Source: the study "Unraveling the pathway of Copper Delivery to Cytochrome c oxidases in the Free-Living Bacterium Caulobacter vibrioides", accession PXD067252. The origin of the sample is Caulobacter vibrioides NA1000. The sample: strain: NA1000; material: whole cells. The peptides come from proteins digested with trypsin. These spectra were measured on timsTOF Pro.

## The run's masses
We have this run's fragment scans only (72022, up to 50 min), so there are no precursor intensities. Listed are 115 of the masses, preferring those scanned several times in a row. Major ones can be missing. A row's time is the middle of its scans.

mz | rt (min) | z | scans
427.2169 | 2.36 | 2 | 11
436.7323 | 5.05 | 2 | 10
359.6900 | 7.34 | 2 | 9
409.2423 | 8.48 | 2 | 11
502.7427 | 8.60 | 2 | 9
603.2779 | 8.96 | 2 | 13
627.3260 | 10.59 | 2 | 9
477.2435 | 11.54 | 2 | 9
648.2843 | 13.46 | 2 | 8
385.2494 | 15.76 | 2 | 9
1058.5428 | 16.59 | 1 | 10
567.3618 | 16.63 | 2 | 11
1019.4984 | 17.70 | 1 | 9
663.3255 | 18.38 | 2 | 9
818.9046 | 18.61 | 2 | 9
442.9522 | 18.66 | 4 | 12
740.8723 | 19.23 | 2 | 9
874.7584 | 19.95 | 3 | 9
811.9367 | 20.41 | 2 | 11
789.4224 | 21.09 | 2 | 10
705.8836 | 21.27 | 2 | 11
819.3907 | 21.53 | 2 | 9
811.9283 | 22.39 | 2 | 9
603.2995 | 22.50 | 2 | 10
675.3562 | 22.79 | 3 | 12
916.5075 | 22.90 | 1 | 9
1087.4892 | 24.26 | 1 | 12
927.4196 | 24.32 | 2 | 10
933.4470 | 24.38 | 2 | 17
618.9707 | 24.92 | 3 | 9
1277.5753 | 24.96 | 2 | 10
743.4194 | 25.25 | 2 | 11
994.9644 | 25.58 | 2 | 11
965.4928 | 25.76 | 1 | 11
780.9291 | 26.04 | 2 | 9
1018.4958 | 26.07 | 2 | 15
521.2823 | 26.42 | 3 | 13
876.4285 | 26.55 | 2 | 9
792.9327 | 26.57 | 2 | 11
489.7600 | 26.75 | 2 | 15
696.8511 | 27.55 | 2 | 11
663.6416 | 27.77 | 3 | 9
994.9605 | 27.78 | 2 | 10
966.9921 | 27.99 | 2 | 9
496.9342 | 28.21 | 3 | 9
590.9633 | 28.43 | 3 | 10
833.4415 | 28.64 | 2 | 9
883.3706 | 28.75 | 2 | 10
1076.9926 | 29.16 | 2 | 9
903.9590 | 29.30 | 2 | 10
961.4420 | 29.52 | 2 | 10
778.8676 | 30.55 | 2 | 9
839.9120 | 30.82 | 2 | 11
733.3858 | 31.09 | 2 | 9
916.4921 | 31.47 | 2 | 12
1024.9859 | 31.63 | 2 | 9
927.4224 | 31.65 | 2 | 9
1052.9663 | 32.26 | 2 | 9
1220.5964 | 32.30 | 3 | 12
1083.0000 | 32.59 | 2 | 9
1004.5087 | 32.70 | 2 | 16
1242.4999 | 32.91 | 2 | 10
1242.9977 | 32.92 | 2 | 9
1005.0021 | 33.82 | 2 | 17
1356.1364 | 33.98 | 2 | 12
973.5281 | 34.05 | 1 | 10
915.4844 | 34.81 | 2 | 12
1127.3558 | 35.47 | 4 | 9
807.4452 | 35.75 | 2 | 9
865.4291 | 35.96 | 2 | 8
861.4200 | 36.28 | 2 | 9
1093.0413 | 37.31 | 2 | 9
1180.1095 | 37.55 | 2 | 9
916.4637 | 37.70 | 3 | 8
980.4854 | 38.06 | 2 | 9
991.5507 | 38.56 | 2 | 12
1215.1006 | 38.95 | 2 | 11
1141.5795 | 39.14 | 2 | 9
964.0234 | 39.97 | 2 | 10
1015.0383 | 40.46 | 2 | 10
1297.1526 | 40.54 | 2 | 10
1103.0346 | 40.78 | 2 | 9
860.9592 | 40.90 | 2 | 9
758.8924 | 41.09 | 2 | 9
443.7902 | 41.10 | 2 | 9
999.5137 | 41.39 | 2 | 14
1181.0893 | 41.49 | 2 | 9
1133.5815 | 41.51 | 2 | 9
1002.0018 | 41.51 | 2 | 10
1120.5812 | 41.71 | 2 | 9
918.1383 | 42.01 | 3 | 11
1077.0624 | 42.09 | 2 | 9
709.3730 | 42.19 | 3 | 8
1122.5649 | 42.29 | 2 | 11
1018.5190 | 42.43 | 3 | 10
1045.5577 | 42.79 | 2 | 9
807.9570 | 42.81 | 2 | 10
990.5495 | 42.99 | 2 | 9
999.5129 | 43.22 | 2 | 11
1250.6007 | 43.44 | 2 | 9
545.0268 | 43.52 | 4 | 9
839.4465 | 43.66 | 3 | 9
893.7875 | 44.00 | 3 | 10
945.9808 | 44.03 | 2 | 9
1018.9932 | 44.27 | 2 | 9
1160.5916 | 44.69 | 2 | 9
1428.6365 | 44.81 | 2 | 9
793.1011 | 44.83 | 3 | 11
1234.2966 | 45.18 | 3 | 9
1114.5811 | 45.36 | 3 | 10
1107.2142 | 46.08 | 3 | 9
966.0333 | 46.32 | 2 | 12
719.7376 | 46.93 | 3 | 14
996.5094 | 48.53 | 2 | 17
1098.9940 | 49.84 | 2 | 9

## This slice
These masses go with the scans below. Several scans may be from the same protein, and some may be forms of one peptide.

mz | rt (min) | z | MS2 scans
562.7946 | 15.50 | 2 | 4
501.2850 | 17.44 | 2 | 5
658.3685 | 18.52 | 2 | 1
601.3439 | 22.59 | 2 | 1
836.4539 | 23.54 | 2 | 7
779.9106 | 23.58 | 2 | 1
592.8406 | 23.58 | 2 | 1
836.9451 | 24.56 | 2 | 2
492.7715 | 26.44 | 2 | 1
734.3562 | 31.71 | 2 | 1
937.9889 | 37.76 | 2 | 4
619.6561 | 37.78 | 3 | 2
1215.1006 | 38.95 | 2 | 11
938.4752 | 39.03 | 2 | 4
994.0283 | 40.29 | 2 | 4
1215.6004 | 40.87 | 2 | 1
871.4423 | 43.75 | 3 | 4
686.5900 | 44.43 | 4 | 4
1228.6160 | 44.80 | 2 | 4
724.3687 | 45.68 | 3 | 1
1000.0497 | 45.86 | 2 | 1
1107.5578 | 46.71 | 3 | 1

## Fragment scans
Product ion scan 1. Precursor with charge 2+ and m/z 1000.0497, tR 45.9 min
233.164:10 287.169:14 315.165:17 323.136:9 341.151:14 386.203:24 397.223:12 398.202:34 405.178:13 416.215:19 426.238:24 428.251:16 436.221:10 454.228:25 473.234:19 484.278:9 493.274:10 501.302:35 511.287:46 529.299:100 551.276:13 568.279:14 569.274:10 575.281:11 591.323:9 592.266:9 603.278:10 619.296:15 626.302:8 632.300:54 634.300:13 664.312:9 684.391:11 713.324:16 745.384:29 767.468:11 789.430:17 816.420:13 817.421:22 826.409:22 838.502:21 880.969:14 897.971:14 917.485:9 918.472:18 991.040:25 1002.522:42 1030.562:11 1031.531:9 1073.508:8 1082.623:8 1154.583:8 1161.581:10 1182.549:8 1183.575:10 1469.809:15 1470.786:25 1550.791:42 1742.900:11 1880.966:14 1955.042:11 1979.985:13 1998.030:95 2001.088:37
Sequences that fit:
#1 ASGVLTPVLMLTALGAVDDR (99%)
Source protein: Two-component response regulator protein (CCNA_01351, A0A0H3C6A7)
Explained peaks: b6 = 529.299 | y6 = 632.300 | b6-H2O = 511.287 | a6 = 501.302 | y7 = 745.384 | parent-H2O(2+) = 991.040 | y14 = 1470.786 | b9 = 838.502 | b4 = 315.165 | b5 = 428.251 | a4 = 287.169 | y3 = 405.178 | y8 = 816.420 | y5 = 575.281 | y10 = 1030.562 | y11 = 1161.581 | y9 = 917.485 | b11 = 1082.623

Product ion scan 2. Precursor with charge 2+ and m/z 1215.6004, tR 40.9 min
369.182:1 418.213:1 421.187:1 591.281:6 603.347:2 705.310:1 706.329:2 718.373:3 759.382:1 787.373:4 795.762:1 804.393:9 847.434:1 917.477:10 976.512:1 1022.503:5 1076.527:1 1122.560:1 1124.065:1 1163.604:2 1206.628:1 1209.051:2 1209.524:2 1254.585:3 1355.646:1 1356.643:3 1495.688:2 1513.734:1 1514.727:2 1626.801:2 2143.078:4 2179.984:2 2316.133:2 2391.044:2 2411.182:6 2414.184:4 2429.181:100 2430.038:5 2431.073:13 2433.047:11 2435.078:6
Sequences that fit:
#1 N(deam)ATVGFNVIGTTSSYAQDTNQLK (85%)
#2 anything else (15%)
Source protein: TonB-dependent receptor (CCNA_03248, A0A0H3CB68)
Explained peaks: b9 = 917.477 | b8 = 804.393 | b6 = 591.281 | y19(2+) = 1022.503 | b8-NH3 = 787.373 | y20 = 2143.078 | y11 = 1254.585 | y6 = 718.373 | b15-H2O = 1495.688 | b15+i = 1514.727 | y5 = 603.347 | y15 = 1626.801 | y12 = 1355.646 | y21(2+) = 1122.560 | b15 = 1513.734 | b7 = 705.310 | b4-H2O = 369.182

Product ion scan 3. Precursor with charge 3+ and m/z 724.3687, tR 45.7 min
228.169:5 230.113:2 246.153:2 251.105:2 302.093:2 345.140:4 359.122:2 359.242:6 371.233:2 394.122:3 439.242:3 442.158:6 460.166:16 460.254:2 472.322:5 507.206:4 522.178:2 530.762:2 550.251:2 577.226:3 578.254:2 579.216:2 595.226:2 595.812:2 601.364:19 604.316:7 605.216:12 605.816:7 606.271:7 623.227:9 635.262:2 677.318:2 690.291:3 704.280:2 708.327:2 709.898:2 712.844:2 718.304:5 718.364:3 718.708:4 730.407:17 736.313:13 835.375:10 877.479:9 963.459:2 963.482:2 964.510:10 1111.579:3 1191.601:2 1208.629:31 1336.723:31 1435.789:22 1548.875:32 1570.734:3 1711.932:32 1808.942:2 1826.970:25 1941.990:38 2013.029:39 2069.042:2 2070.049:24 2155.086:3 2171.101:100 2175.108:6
Sequences that fit:
#1 TGADDYLVKPFSFEELLAR (99%)
Source protein: Two-component response regulator protein (CCNA_01351, A0A0H3C6A7)
Explained peaks: parent = 2171.101 | y17 = 2013.029 | y16 = 1941.990 | y13 = 1548.875 | y14 = 1711.932 | y10 = 1208.629 | y11 = 1336.723 | y15 = 1826.970 | y18 = 2070.049 | y12 = 1435.789 | y5 = 601.364 | y6 = 730.407 | b5 = 460.166 | b7 = 736.313 | b6-H2O = 605.216 | b8 = 835.375 | y8 = 964.510 | b6 = 623.227 | y7 = 877.479 | y3 = 359.242 | b5-H2O = 442.158 | y4 = 472.322 | int(VK) = 228.169 | b7-H2O = 718.304 | b4 = 345.140 | int(DDYL) = 507.206 | b14 = 1570.734 | y9 = 1111.579 | int(DDY) = 394.122 | y7(2+) = 439.242 | parent-H2O(3+) = 718.364 | y2 = 246.153 | y10-H2O(2+) = 595.812 | int(KPFS) = 460.254 | b10(2+) = 530.762 | y10-NH3 = 1191.601 | b3 = 230.113 | int(GADD) = 359.122 | b13-NH3(2+) = 712.844 | b9 = 963.482 | y15-H2O = 1808.942

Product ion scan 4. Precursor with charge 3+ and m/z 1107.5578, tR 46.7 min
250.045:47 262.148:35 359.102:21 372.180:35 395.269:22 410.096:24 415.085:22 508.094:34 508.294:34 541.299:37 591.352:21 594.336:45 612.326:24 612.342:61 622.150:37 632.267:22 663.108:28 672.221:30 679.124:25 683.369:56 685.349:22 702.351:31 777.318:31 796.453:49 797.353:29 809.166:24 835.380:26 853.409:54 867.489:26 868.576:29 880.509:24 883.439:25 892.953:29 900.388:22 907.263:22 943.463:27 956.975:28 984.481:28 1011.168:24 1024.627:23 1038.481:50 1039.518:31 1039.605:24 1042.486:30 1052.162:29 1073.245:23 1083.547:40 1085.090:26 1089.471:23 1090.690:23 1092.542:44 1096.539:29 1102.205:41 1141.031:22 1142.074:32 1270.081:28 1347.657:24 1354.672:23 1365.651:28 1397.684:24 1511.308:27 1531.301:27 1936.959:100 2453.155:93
Sequences that fit: unknown
A peptide near this m/z would explain some peaks: AAAEGLVAIATAEQGAGETATAVEVNAETDFVSR, 3+, precursor 1107.21. Ions: b8 = 683.369 | b9 = 796.453 | y7 = 853.409 | b10 = 867.489 | y9 = 1038.481 | y24 = 2453.155

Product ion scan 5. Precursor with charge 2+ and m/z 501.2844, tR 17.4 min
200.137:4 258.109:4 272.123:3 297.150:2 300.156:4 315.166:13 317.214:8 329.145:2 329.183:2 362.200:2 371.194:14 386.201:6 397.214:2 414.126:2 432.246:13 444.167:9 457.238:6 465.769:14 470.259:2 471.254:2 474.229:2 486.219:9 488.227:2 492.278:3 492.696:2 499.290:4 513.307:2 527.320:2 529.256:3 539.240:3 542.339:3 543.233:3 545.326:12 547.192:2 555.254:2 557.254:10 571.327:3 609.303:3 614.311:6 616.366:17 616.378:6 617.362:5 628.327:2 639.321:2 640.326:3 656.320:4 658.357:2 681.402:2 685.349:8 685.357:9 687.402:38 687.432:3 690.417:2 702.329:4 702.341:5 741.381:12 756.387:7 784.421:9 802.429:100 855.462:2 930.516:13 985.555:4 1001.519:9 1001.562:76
Sequences that fit:
#1 AKDAALDAVK (99%)
Source protein: DUF883 domain-containing protein (CCNA_03579, A0A0H3CDR1)
Explained peaks: y8 = 802.429 | parent = 1001.562 | y7 = 687.402 | y6 = 616.366 | int(DAAL) = 371.194 | y9(2+) = 465.769 | b3 = 315.166 | y9 = 930.516 | y4 = 432.246 | y5 = 545.326 | y8-H2O = 784.421 | y3 = 317.214 | b7 = 685.349 | b8 = 756.387 | b5 = 457.238 | b4 = 386.201 | b2 = 200.137 | int(DAA) = 258.109 | int(ALD) = 300.156 | parent-H2O(2+) = 492.278 | b3-H2O = 297.150 | b9 = 855.462 | y5-H2O = 527.320

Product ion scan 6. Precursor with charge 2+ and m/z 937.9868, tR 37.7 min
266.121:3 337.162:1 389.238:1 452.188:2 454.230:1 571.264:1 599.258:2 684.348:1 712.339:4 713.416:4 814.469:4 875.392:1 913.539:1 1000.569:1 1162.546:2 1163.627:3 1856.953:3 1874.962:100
Sequences that fit:
#1 HQADFIYSVTPQVELK (99%)
Source protein: TonB-dependent receptor (CCNA_03248, A0A0H3CB68)
Explained peaks: parent = 1874.962 | y6 = 713.416 | b6 = 712.339 | y7 = 814.469 | b2 = 266.121 | y10 = 1163.627 | b5 = 599.258 | b10 = 1162.546 | b4 = 452.188 | b7 = 875.392 | y3 = 389.238 | y9 = 1000.569 | int(PQVE) = 454.230 | a6 = 684.348 | y8 = 913.539 | b3 = 337.162 | a5 = 571.264

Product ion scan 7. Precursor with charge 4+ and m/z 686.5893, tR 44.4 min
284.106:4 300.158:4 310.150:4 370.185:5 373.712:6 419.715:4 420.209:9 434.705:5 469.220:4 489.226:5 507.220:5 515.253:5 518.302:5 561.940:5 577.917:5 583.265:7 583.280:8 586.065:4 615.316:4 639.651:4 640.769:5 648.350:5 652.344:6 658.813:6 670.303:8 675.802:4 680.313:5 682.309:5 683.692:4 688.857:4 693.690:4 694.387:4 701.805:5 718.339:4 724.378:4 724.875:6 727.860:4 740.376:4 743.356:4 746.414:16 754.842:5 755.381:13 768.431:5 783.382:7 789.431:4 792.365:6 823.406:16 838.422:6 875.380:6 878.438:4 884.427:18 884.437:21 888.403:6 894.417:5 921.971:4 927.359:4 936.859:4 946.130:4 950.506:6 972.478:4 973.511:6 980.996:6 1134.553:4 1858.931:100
Sequences that fit:
#1 MTHVNSLTPSDITSAVDDIVENTKR (90%)
Source protein: DUF883 domain-containing protein (CCNA_03579, A0A0H3CDR1)
Explained peaks: b8 = 884.427 | y6 = 746.414 | a7 = 755.381 | b6 = 670.303 | b7 = 783.382 | b5 = 583.265 | y13(2+)+i = 724.875 | y6(2+) = 373.712 | y18(2+) = 980.996 | y15(2+) = 838.422 | y4 = 518.302 | y13(2+) = 724.378 | b4 = 469.220 | y17-NH3(2+) = 921.971 | y18-NH3(2+) = 972.478

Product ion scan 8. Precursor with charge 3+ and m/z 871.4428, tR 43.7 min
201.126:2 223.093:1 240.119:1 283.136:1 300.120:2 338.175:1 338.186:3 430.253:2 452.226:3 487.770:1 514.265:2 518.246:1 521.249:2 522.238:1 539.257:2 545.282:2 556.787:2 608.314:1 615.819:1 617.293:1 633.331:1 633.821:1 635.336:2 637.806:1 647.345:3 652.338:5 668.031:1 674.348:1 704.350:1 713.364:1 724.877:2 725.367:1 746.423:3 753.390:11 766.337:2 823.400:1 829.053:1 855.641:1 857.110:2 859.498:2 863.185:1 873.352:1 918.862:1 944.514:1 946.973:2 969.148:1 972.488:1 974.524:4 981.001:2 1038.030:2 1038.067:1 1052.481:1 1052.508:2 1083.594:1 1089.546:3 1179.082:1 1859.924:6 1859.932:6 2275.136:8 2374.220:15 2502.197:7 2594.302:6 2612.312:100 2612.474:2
Relative to scan 7, the neutral mass is about 131.02 Da lighter. Recurring here: scan 7's y6 and y18(2+). Shifted by that mass: that scan's b8 to 753.390 (b7 here).
Sequences that fit:
#1 THVNSLTPSDITSAVDDIVENTKR (99%)
Source protein: DUF883 domain-containing protein (CCNA_03579, A0A0H3CDR1)
Explained peaks: parent = 2612.312 | y22 = 2374.220 | b7 = 753.390 | y21 = 2275.136 | y17 = 1859.932 | b6 = 652.338 | y8 = 974.524 | y9 = 1089.546 | y5 = 647.345 | y6 = 746.423 | b4 = 452.226 | b3 = 338.186 | int(PSD) = 300.120 | b10 = 1052.508 | y9(2+) = 545.282 | y7 = 859.498 | b5-H2O = 521.249 | y18(2+) = 981.001 | y7(2+) = 430.253 | b5 = 539.257 | y22-NH3(2+) = 1179.082 | b14-NH3(2+) = 704.350 | y8(2+) = 487.770 | y18-NH3(2+) = 972.488 | b10-NH3(2+) = 518.246 | b12(2+) = 633.821 | b5-NH3 = 522.238

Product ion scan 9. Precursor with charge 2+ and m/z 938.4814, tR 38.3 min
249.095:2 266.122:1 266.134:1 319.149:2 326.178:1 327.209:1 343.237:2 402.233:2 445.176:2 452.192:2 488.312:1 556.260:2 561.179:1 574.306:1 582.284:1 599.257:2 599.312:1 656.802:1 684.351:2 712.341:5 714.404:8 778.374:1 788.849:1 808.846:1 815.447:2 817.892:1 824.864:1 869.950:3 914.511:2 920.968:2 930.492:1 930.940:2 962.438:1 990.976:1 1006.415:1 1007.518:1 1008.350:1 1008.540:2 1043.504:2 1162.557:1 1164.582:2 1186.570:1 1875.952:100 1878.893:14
Relative to scan 6, the neutral mass is about 0.99 Da heavier. Shared peaks include scan 6's b2, b4, b5, b6 and b10. Shifted by that mass: that scan's y6 to 714.404, y7 to 815.447, y8 to 914.511.
Sequences that fit:
#1 HQADFIYSVTPQ(deam)VELK (95%)
Source protein: TonB-dependent receptor (CCNA_03248, A0A0H3CB68)
Explained peaks: parent = 1875.952 | y6 = 714.404 | b6 = 712.341 | y15(2+) = 869.950 | b5 = 599.257 | a6 = 684.351 | b4 = 452.192 | b2-NH3 = 249.095 | b9-H2O = 1043.504 | b3-H2O = 319.149 | y7 = 815.447 | y8 = 914.511 | b8 = 962.438 | b10 = 1162.557 | y10-NH3(2+) = 574.306 | b2 = 266.122 | y4 = 488.312

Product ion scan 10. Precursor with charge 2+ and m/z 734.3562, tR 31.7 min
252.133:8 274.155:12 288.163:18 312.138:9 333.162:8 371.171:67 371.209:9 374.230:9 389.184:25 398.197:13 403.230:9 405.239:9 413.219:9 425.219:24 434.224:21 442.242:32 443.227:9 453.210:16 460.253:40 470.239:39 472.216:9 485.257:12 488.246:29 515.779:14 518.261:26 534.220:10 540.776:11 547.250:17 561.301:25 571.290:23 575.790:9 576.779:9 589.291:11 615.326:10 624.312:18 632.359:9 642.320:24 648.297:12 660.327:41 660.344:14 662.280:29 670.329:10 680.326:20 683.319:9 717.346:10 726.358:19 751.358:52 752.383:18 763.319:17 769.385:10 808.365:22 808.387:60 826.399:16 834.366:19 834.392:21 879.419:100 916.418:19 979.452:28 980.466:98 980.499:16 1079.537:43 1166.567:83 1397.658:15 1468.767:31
Sequences that fit:
#1 GPFSVTAGAT(-h2o)YTDAK (80%)
#2 anything else (20%)
Source protein: TonB-dependent receptor (CCNA_03248, A0A0H3CB68), if the peptide is right
Explained peaks: y9 = 879.419 | y10 = 980.466 | y12 = 1166.567 | b4-H2O = 371.171 | y8 = 808.387 | y7 = 751.358 | y11 = 1079.537 | b7 = 660.327 | a5 = 460.253 | b5-H2O = 470.239 | b5 = 488.246 | a6 = 561.301 | b4 = 389.184 | b7-H2O = 642.320 | b6-H2O = 571.290 | y4 = 434.224 | y6 = 680.326 | a3 = 274.155 | b6 = 589.291 | b8 = 717.346

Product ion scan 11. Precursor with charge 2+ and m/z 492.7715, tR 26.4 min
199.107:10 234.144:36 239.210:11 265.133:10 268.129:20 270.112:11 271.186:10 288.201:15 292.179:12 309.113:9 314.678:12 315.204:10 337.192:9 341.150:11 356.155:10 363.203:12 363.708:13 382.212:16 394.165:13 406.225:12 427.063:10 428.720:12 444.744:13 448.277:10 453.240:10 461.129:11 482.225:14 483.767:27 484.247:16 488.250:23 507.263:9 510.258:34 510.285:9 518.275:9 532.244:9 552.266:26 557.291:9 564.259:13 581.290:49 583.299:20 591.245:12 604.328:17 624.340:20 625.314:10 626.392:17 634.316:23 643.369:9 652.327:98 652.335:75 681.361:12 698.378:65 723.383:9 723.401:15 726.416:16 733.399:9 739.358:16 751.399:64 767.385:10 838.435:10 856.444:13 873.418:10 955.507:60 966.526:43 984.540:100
Sequences that fit:
#1 GVE(-h2o)LEAAVSK (85%)
#2 anything else (15%)
Source protein: TonB-dependent receptor (CCNA_03248, A0A0H3CB68)
Explained peaks: parent = 984.540 | b7 = 652.327 | b8 = 751.399 | b6 = 581.290 | y2 = 234.144 | b5 = 510.258 | parent-H2O(2+) = 483.767 | b7-H2O = 634.316 | b3 = 268.129 | y6 = 604.328 | a8 = 723.401 | b4-H2O = 363.203 | y3-H2O = 315.204 | b9 = 838.435 | b8-H2O = 733.399

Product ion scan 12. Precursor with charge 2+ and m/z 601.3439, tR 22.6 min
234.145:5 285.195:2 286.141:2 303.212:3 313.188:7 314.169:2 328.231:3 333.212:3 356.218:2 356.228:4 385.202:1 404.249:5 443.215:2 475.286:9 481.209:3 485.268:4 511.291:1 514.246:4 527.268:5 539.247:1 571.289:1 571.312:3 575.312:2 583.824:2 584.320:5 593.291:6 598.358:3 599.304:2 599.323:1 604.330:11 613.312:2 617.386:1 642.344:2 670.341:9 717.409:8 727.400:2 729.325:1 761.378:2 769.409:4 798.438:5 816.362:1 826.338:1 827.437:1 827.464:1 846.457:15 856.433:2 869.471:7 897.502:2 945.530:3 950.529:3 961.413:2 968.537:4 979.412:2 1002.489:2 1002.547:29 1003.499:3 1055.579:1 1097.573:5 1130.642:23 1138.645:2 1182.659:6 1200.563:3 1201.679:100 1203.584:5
Relative to scan 11, this peptide measures about 217.14 Da heavier. The peaks in common include that scan's y2 and y6. Moved by the same mass: that scan's b3 to 485.268 (b5 here), b5 to 727.400 (b7 here), b6 to 798.438 (b8 here), b7 to 869.471 (b9 here), b8 to 968.537 (b10 here).
Sequences that fit:
#1 AKGVELEAAVSK (99%)
Source protein: TonB-dependent receptor (CCNA_03248, A0A0H3CB68)
Explained peaks: parent = 1201.679 | y10 = 1002.547 | y11 = 1130.642 | y8 = 846.457 | y6 = 604.330 | y5 = 475.286 | y7 = 717.409 | b9 = 869.471 | y4 = 404.249 | b8 = 798.438 | y2 = 234.145 | b10 = 968.537 | b5 = 485.268 | b4 = 356.228 | y3 = 333.212 | y9 = 945.530 | b6 = 598.358 | b10-H2O = 950.529 | int(GVE) = 286.141 | b7 = 727.400 | int(ELEA) = 443.215 | int(LEA) = 314.169 | int(KGV) = 285.195 | b11 = 1055.579

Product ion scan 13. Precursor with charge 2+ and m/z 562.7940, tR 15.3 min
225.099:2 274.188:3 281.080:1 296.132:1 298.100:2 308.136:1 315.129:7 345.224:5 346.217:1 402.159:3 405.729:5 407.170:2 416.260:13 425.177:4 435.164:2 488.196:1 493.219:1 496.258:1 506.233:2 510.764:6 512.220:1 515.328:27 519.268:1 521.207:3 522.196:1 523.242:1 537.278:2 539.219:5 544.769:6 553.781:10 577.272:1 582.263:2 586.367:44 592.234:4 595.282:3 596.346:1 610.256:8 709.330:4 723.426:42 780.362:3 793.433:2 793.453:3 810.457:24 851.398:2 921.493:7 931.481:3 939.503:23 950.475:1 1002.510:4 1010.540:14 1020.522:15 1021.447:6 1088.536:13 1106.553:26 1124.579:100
Sequences that fit:
#1 NAESHAVAAVR (99%)
Source protein: Amino acid efflux permease (CCNA_00125, A0A0H3C614)
Explained peaks: parent = 1124.579 | y6 = 586.367 | y7 = 723.426 | y5 = 515.328 | y8 = 810.457 | y9 = 939.503 | y10 = 1010.540 | y4 = 416.260 | parent-H2O(2+) = 553.781 | b6 = 610.256 | b3 = 315.129 | y9-H2O = 921.493 | y3 = 345.224 | y8(2+) = 405.729 | b5 = 539.219 | b7 = 709.330 | int(AESH) = 425.177 | b8 = 780.362 | y2 = 274.188 | b5-H2O = 521.207 | b4 = 402.159 | b3-NH3 = 298.100 | y8-NH3 = 793.433 | a6 = 582.263 | int(SH) = 225.099 | b9 = 851.398 | b5-NH3 = 522.196 | b10 = 950.475 | int(SHA) = 296.132

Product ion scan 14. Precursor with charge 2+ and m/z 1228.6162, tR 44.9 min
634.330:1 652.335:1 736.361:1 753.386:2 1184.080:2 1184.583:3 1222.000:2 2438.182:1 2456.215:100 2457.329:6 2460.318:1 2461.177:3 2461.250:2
Sequences that fit:
#1 THVNSLTPSDITSAVDDIVENTK (60%)
#2 anything else (40%)
Source protein: DUF883 domain-containing protein (CCNA_03579, A0A0H3CDR1), if the peptide is right
Explained peaks: parent = 2456.215 | b7 = 753.386 | b6-H2O = 634.330 | b6 = 652.335 | b7-NH3 = 736.361

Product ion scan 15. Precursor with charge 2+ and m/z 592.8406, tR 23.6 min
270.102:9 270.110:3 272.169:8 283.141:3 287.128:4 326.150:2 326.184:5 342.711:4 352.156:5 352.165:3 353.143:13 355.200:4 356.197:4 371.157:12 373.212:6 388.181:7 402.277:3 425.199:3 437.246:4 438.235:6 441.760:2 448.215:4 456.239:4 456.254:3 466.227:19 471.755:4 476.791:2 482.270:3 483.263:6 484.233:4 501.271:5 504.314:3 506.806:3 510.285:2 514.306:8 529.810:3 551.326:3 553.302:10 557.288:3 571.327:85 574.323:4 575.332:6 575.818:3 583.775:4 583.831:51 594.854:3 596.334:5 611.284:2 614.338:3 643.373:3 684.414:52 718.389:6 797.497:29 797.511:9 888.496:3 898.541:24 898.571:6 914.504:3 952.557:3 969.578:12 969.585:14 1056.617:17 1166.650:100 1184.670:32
Sequences that fit:
#1 QSATLIGNKPR (99%)
Source protein: TonB-dependent receptor (CCNA_03248, A0A0H3CB68)
Explained peaks: y5 = 571.327 | y6 = 684.414 | parent-H2O(2+) = 583.831 | parent = 1184.670 | y7 = 797.497 | y8 = 898.541 | y10 = 1056.617 | y9 = 969.585 | b4-NH3 = 371.157 | y2 = 272.169 | y4 = 514.306 | b4 = 388.181 | b5-H2O = 483.263 | b6-H2O = 596.334 | b5 = 501.271 | y6(2+) = 342.711 | b5-NH3 = 484.233 | y9-NH3 = 952.557 | b3-NH3 = 270.110 | y9-NH3(2+) = 476.791

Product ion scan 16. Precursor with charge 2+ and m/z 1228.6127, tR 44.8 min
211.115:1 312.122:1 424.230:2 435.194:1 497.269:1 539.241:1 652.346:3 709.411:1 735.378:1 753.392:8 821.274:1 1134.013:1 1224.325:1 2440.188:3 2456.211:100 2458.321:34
Sequences that fit:
#1 THVNSLTPSDITSAVDDIVENTK (60%)
#2 anything else (40%)
Source protein: DUF883 domain-containing protein (CCNA_03579, A0A0H3CDR1), if the peptide is right
Explained peaks: parent = 2456.211 | b7 = 753.392 | b6 = 652.346 | b7-H2O = 735.378 | a2 = 211.115 | b4-NH3 = 435.194

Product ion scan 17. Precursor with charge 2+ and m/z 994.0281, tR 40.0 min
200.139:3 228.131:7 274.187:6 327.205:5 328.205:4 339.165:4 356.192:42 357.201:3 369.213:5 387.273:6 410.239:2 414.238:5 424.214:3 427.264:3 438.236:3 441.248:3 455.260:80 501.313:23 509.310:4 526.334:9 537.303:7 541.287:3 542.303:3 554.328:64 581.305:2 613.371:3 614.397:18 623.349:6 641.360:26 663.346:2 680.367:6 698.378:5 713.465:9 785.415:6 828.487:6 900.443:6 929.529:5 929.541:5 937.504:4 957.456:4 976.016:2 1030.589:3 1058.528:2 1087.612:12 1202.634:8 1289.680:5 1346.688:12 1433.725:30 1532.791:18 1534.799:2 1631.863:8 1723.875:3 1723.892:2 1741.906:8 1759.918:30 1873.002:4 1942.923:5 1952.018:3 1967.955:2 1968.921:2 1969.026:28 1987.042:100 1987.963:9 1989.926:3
Sequences that fit:
#1 NIQVVSGSDGTTDVLNIVR (99%)
Source protein: TonB-dependent receptor (CCNA_03248, A0A0H3CB68)
Explained peaks: parent = 1987.042 | b4 = 455.260 | b5 = 554.328 | b3 = 356.192 | y14 = 1433.725 | y17 = 1759.918 | b6 = 641.360 | y4 = 501.313 | y5 = 614.397 | y15 = 1532.791 | y13 = 1346.688 | y10 = 1087.612 | a5 = 526.334 | y6 = 713.465 | y11 = 1202.634 | y16 = 1631.863 | y17-H2O = 1741.906 | b5-NH3 = 537.303 | b2 = 228.131 | b7-H2O = 680.367 | b6-H2O = 623.349 | y2 = 274.187 | b9 = 900.443 | y3 = 387.273 | b8 = 785.415 | y7 = 828.487 | y12 = 1289.680 | y8 = 929.541 | b7 = 698.378 | b3-NH3 = 339.165 | y18 = 1873.002 | b10 = 957.456 | a4 = 427.264 | y9 = 1030.589 | a2 = 200.139 | b4-NH3 = 438.236

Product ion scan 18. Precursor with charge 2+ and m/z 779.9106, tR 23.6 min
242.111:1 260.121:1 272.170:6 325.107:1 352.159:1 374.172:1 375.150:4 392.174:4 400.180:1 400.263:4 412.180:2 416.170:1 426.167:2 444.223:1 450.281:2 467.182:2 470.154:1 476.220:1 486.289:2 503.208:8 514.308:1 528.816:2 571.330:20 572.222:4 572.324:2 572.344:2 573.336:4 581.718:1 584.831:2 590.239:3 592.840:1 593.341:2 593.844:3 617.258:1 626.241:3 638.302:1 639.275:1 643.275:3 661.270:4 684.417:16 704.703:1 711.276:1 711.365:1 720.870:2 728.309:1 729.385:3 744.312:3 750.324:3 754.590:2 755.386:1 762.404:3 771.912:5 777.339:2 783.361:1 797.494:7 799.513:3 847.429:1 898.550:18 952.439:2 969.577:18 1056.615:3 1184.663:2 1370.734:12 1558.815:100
Relative to scan 15, the neutral mass is about 374.14 Da heavier. Shared peaks include scan 15's y2, y4, y5, y6, y7, y8, y9 and y10.
Sequences that fit:
#1 TSADQSATLIGNKPR (99%)
Source protein: TonB-dependent receptor (CCNA_03248, A0A0H3CB68)
Explained peaks: parent = 1558.815 | y5 = 571.330 | y8 = 898.550 | y9 = 969.577 | y6 = 684.417 | y13 = 1370.734 | b5 = 503.208 | y7 = 797.494 | y2 = 272.170 | y3 = 400.263 | b6-H2O = 572.222 | b4 = 375.150 | b7 = 661.270 | y10 = 1056.615 | y14(2+) = 729.385 | b8-H2O = 744.312 | b7-H2O = 643.275 | b6 = 590.239 | y14-NH3(2+) = 720.870 | y11 = 1184.663 | y10(2+) = 528.816 | y4 = 514.308 | y11(2+) = 592.840 | b3 = 260.121 | b3-H2O = 242.111

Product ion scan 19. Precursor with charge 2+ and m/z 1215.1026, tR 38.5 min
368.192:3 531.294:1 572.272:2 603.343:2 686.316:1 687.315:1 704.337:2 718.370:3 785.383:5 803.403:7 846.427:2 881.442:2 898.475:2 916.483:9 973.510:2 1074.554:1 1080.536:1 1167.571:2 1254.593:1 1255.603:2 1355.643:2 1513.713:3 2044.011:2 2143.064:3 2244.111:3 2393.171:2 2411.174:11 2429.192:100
Against scan 2, the neutral mass is about 1.00 Da lighter. Shared peaks include that scan's y5, y6, y11, y12 and y20. Shifted by that mass: that scan's b8 to 803.403, b9 to 916.483.
Sequences that fit:
#1 NATVGFNVIGTTSSYAQDTNQLK (99%)
Source protein: TonB-dependent receptor (CCNA_03248, A0A0H3CB68)
Explained peaks: parent = 2429.192 | b9 = 916.483 | b8 = 803.403 | b8-H2O = 785.383 | y21 = 2244.111 | y6 = 718.370 | b4-H2O = 368.192 | y14 = 1513.713 | y20 = 2143.064 | y5 = 603.343 | b7 = 704.337 | y10 = 1167.571 | y12 = 1355.643 | b9-H2O = 898.475 | y11+i = 1255.603 | y7 = 846.427 | b10 = 973.510 | y19 = 2044.011 | b7-H2O = 686.316 | y11 = 1254.593 | b11 = 1074.554 | y9 = 1080.536 | b7-NH3 = 687.315

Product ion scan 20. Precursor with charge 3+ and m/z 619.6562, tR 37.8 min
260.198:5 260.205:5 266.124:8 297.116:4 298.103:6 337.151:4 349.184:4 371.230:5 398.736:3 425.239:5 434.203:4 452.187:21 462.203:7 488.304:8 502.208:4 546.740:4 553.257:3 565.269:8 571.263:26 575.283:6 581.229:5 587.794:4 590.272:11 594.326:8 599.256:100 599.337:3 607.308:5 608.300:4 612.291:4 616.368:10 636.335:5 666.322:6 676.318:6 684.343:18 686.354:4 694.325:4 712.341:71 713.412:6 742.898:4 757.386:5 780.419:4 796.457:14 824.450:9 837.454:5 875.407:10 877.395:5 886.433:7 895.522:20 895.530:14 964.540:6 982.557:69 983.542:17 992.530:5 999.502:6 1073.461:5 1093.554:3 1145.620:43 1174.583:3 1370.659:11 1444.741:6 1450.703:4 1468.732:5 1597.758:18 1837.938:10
Relative to scan 6, the neutral mass is about 18.01 Da lighter. Recurring here: that scan's b2, b4, b5, b6, b7 and y6. Shifted by that mass: that scan's y7 to 796.457, y8 to 895.522, y9 to 982.557, y10 to 1145.620.
Sequences that fit:
#1 HQADFIYSVT(-h2o)PQVELK (90%)
Source protein: TonB-dependent receptor (CCNA_03248, A0A0H3CB68)
Explained peaks: b5 = 599.256 | b6 = 712.341 | y9 = 982.557 | y10 = 1145.620 | a5 = 571.263 | b4 = 452.187 | y8 = 895.522 | a6 = 684.343 | b14 = 1597.758 | y7 = 796.457 | y5 = 616.368 | b7 = 875.407 | b2 = 266.124 | y4 = 488.304 | b12-H2O(2+) = 676.318 | y6 = 713.412 | y9-H2O = 964.540 | y2 = 260.198 | b13 = 1468.732 | y3-H2O = 371.230 | b6-H2O = 694.325 | b11-H2O(2+) = 612.291 | b13-H2O = 1450.703 | y7(2+) = 398.736 | y5-NH3 = 599.337

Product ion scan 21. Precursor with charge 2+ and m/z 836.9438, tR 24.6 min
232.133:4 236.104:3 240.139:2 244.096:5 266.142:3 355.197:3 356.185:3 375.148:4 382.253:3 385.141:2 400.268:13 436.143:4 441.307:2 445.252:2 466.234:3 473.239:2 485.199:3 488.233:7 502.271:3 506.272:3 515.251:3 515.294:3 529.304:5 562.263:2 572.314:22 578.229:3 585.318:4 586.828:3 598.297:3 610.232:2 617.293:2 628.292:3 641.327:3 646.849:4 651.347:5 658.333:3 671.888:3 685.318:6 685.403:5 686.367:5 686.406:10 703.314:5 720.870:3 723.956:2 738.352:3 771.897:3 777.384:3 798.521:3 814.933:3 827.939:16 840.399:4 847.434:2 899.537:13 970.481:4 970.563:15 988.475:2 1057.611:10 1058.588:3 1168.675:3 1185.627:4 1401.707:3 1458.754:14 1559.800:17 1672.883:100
Sequences that fit:
#1 ITSADQSATLIGN(deam)KPR (99%)
Source protein: TonB-dependent receptor (CCNA_03248, A0A0H3CB68)
Explained peaks: parent = 1672.883 | y5 = 572.314 | y15 = 1559.800 | parent-H2O(2+) = 827.939 | y9 = 970.563 | y14 = 1458.754 | y8 = 899.537 | y3 = 400.268 | y10 = 1057.611 | b5 = 488.233 | b7-H2O = 685.318 | b7 = 703.314 | y10(2+) = 529.304 | y13(2+) = 686.367 | y6 = 685.403 | b10-H2O = 970.481 | y15-NH3(2+) = 771.897 | y14-H2O(2+) = 720.870 | b14 = 1401.707 | y4 = 515.294 | b4-H2O = 355.197 | b10 = 988.475

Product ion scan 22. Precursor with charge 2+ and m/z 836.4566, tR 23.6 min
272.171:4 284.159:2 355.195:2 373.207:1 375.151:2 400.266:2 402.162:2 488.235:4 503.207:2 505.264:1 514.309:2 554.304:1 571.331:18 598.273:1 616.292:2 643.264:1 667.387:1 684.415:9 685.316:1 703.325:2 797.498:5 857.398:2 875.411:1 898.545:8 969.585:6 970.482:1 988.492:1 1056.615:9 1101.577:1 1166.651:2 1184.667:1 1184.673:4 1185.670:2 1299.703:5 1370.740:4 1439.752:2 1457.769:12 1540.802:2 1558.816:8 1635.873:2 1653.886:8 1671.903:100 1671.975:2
Against scan 21, the neutral mass is about 0.97 Da lighter. The peaks in common include scan 21's b5, b7, b10 and y3. Moved by the same mass: that scan's y4 to 514.309, y5 to 571.331, y6 to 684.415, y8 to 898.545, y9 to 969.585.
Sequences that fit:
#1 ITSADQSATLIGNKPR (99%)
Source protein: TonB-dependent receptor (CCNA_03248, A0A0H3CB68)
Explained peaks: parent = 1671.903 | y5 = 571.331 | y14 = 1457.769 | y6 = 684.415 | y10 = 1056.615 | y15 = 1558.816 | y8 = 898.545 | y9 = 969.585 | y7 = 797.498 | y12 = 1299.703 | y13 = 1370.740 | y2 = 272.171 | y11 = 1184.673 | b5 = 488.235 | y3 = 400.266 | b3-H2O = 284.159 | b9-H2O = 857.398 | b7 = 703.325 | y11+i = 1185.670 | b4-H2O = 355.195 | b6 = 616.292 | y14-H2O = 1439.752 | int(SADQ) = 402.162 | y4 = 514.309 | int(TSAD) = 375.151 | y15-H2O = 1540.802 | b9 = 875.411 | b10-H2O = 970.482 | b11 = 1101.577 | b7-H2O = 685.316 | y6-NH3 = 667.387 | y5-NH3 = 554.304 | b10 = 988.492 | b4 = 373.207

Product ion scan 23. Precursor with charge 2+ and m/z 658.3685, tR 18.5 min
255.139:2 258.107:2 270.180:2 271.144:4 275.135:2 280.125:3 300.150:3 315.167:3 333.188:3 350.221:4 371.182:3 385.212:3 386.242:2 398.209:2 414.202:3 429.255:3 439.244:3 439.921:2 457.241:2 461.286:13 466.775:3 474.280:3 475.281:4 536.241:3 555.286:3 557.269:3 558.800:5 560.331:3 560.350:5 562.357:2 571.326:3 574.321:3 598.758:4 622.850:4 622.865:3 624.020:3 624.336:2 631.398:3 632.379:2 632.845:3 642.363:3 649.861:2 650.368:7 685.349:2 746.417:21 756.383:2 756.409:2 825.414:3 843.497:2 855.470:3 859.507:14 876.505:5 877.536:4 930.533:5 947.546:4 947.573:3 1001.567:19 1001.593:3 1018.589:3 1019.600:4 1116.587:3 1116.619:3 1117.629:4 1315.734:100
Compared with scan 5, the neutral mass is about 314.17 Da heavier. The peaks in common include scan 5's b3, b5, b7, b8 and b9. Shifted by that mass: that scan's y4 to 746.417 (y7 here), y5 to 859.507 (y8 here), y6 to 930.533 (y9 here), y7 to 1001.567 (y10 here), y8 to 1116.587 (y11 here).
Sequences that fit:
#1 AKDAALDAVKSAR (99%)
Source protein: DUF883 domain-containing protein (CCNA_03579, A0A0H3CDR1)
Explained peaks: parent = 1315.734 | y7 = 746.417 | y10 = 1001.567 | y8 = 859.507 | y4 = 461.286 | y11(2+) = 558.800 | y9 = 930.533 | y5 = 560.350 | y12(2+) = 622.850 | y6 = 631.398 | b12(2+) = 571.326 | y11 = 1116.587 | y3 = 333.188 | b3 = 315.167 | b9 = 855.470 | b7 = 685.349 | b8 = 756.383 | int(DAA) = 258.107 | int(AVKS) = 386.242 | b5 = 457.241 | parent-NH3(2+) = 649.861

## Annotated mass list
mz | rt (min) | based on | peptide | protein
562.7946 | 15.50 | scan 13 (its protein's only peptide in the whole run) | NAESHAVAAVR | Amino acid efflux permease (A0A0H3C614) (rests on one peptide)
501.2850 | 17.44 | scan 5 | AKDAALDAVK | DUF883 domain-containing protein (A0A0H3CDR1)
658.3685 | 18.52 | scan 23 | AKDAALDAVKSAR | DUF883 domain-containing protein (A0A0H3CDR1)
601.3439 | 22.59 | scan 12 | AKGVELEAAVSK | TonB-dependent receptor (A0A0H3CB68)
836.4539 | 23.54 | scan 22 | ITSADQSATLIGNKPR | TonB-dependent receptor (A0A0H3CB68)
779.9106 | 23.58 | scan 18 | TSADQSATLIGNKPR | TonB-dependent receptor (A0A0H3CB68)
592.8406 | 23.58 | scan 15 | QSATLIGNKPR | TonB-dependent receptor (A0A0H3CB68)
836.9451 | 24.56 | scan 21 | ITSADQSATLIGN(deam)KPR | TonB-dependent receptor (A0A0H3CB68)
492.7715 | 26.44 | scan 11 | GVE(-h2o)LEAAVSK | TonB-dependent receptor (A0A0H3CB68)
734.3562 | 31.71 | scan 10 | GPFSVTAGAT(-h2o)YTDAK (uncertain) | TonB-dependent receptor (A0A0H3CB68), if the peptide is right
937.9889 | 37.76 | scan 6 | HQADFIYSVTPQVELK | TonB-dependent receptor (A0A0H3CB68)
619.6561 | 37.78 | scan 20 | HQADFIYSVT(-h2o)PQVELK | TonB-dependent receptor (A0A0H3CB68)
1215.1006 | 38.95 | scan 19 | NATVGFNVIGTTSSYAQDTNQLK | TonB-dependent receptor (A0A0H3CB68)
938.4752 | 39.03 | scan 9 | HQADFIYSVTPQ(deam)VELK | TonB-dependent receptor (A0A0H3CB68)
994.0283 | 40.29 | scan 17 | NIQVVSGSDGTTDVLNIVR | TonB-dependent receptor (A0A0H3CB68)
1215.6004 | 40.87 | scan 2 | N(deam)ATVGFNVIGTTSSYAQDTNQLK | TonB-dependent receptor (A0A0H3CB68)
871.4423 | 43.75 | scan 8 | THVNSLTPSDITSAVDDIVENTKR | DUF883 domain-containing protein (A0A0H3CDR1)
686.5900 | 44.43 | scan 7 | MTHVNSLTPSDITSAVDDIVENTKR | DUF883 domain-containing protein (A0A0H3CDR1)
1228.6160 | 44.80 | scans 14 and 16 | THVNSLTPSDITSAVDDIVENTK (uncertain) | DUF883 domain-containing protein (A0A0H3CDR1), if the peptide is right
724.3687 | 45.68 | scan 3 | TGADDYLVKPFSFEELLAR | Two-component response regulator protein (A0A0H3C6A7)
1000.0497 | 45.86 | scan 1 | ASGVLTPVLMLTALGAVDDR | Two-component response regulator protein (A0A0H3C6A7)
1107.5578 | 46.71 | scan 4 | no label | -

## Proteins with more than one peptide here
- Scans 1 and 3: 2 peptides of Two-component response regulator protein (CCNA_01351, A0A0H3C6A7). These scans cover residues 76-95 and 101-119 of its 242 residues.
- Scans 2, 6, 9, 11, 12, 15, 17, 18, 19, 20, 21 and 22: 8 peptides of TonB-dependent receptor (CCNA_03248, A0A0H3CB68). These scans cover residues 668-686, 690-701 and 717-771 of its 837 residues. Scan 10 may belong here too.
- Scans 5, 7, 8 and 23: 4 peptides of DUF883 domain-containing protein (CCNA_03579, A0A0H3CDR1). These scans cover residues 1-38 of its 102 residues. Scans 14 and 16 may belong here too.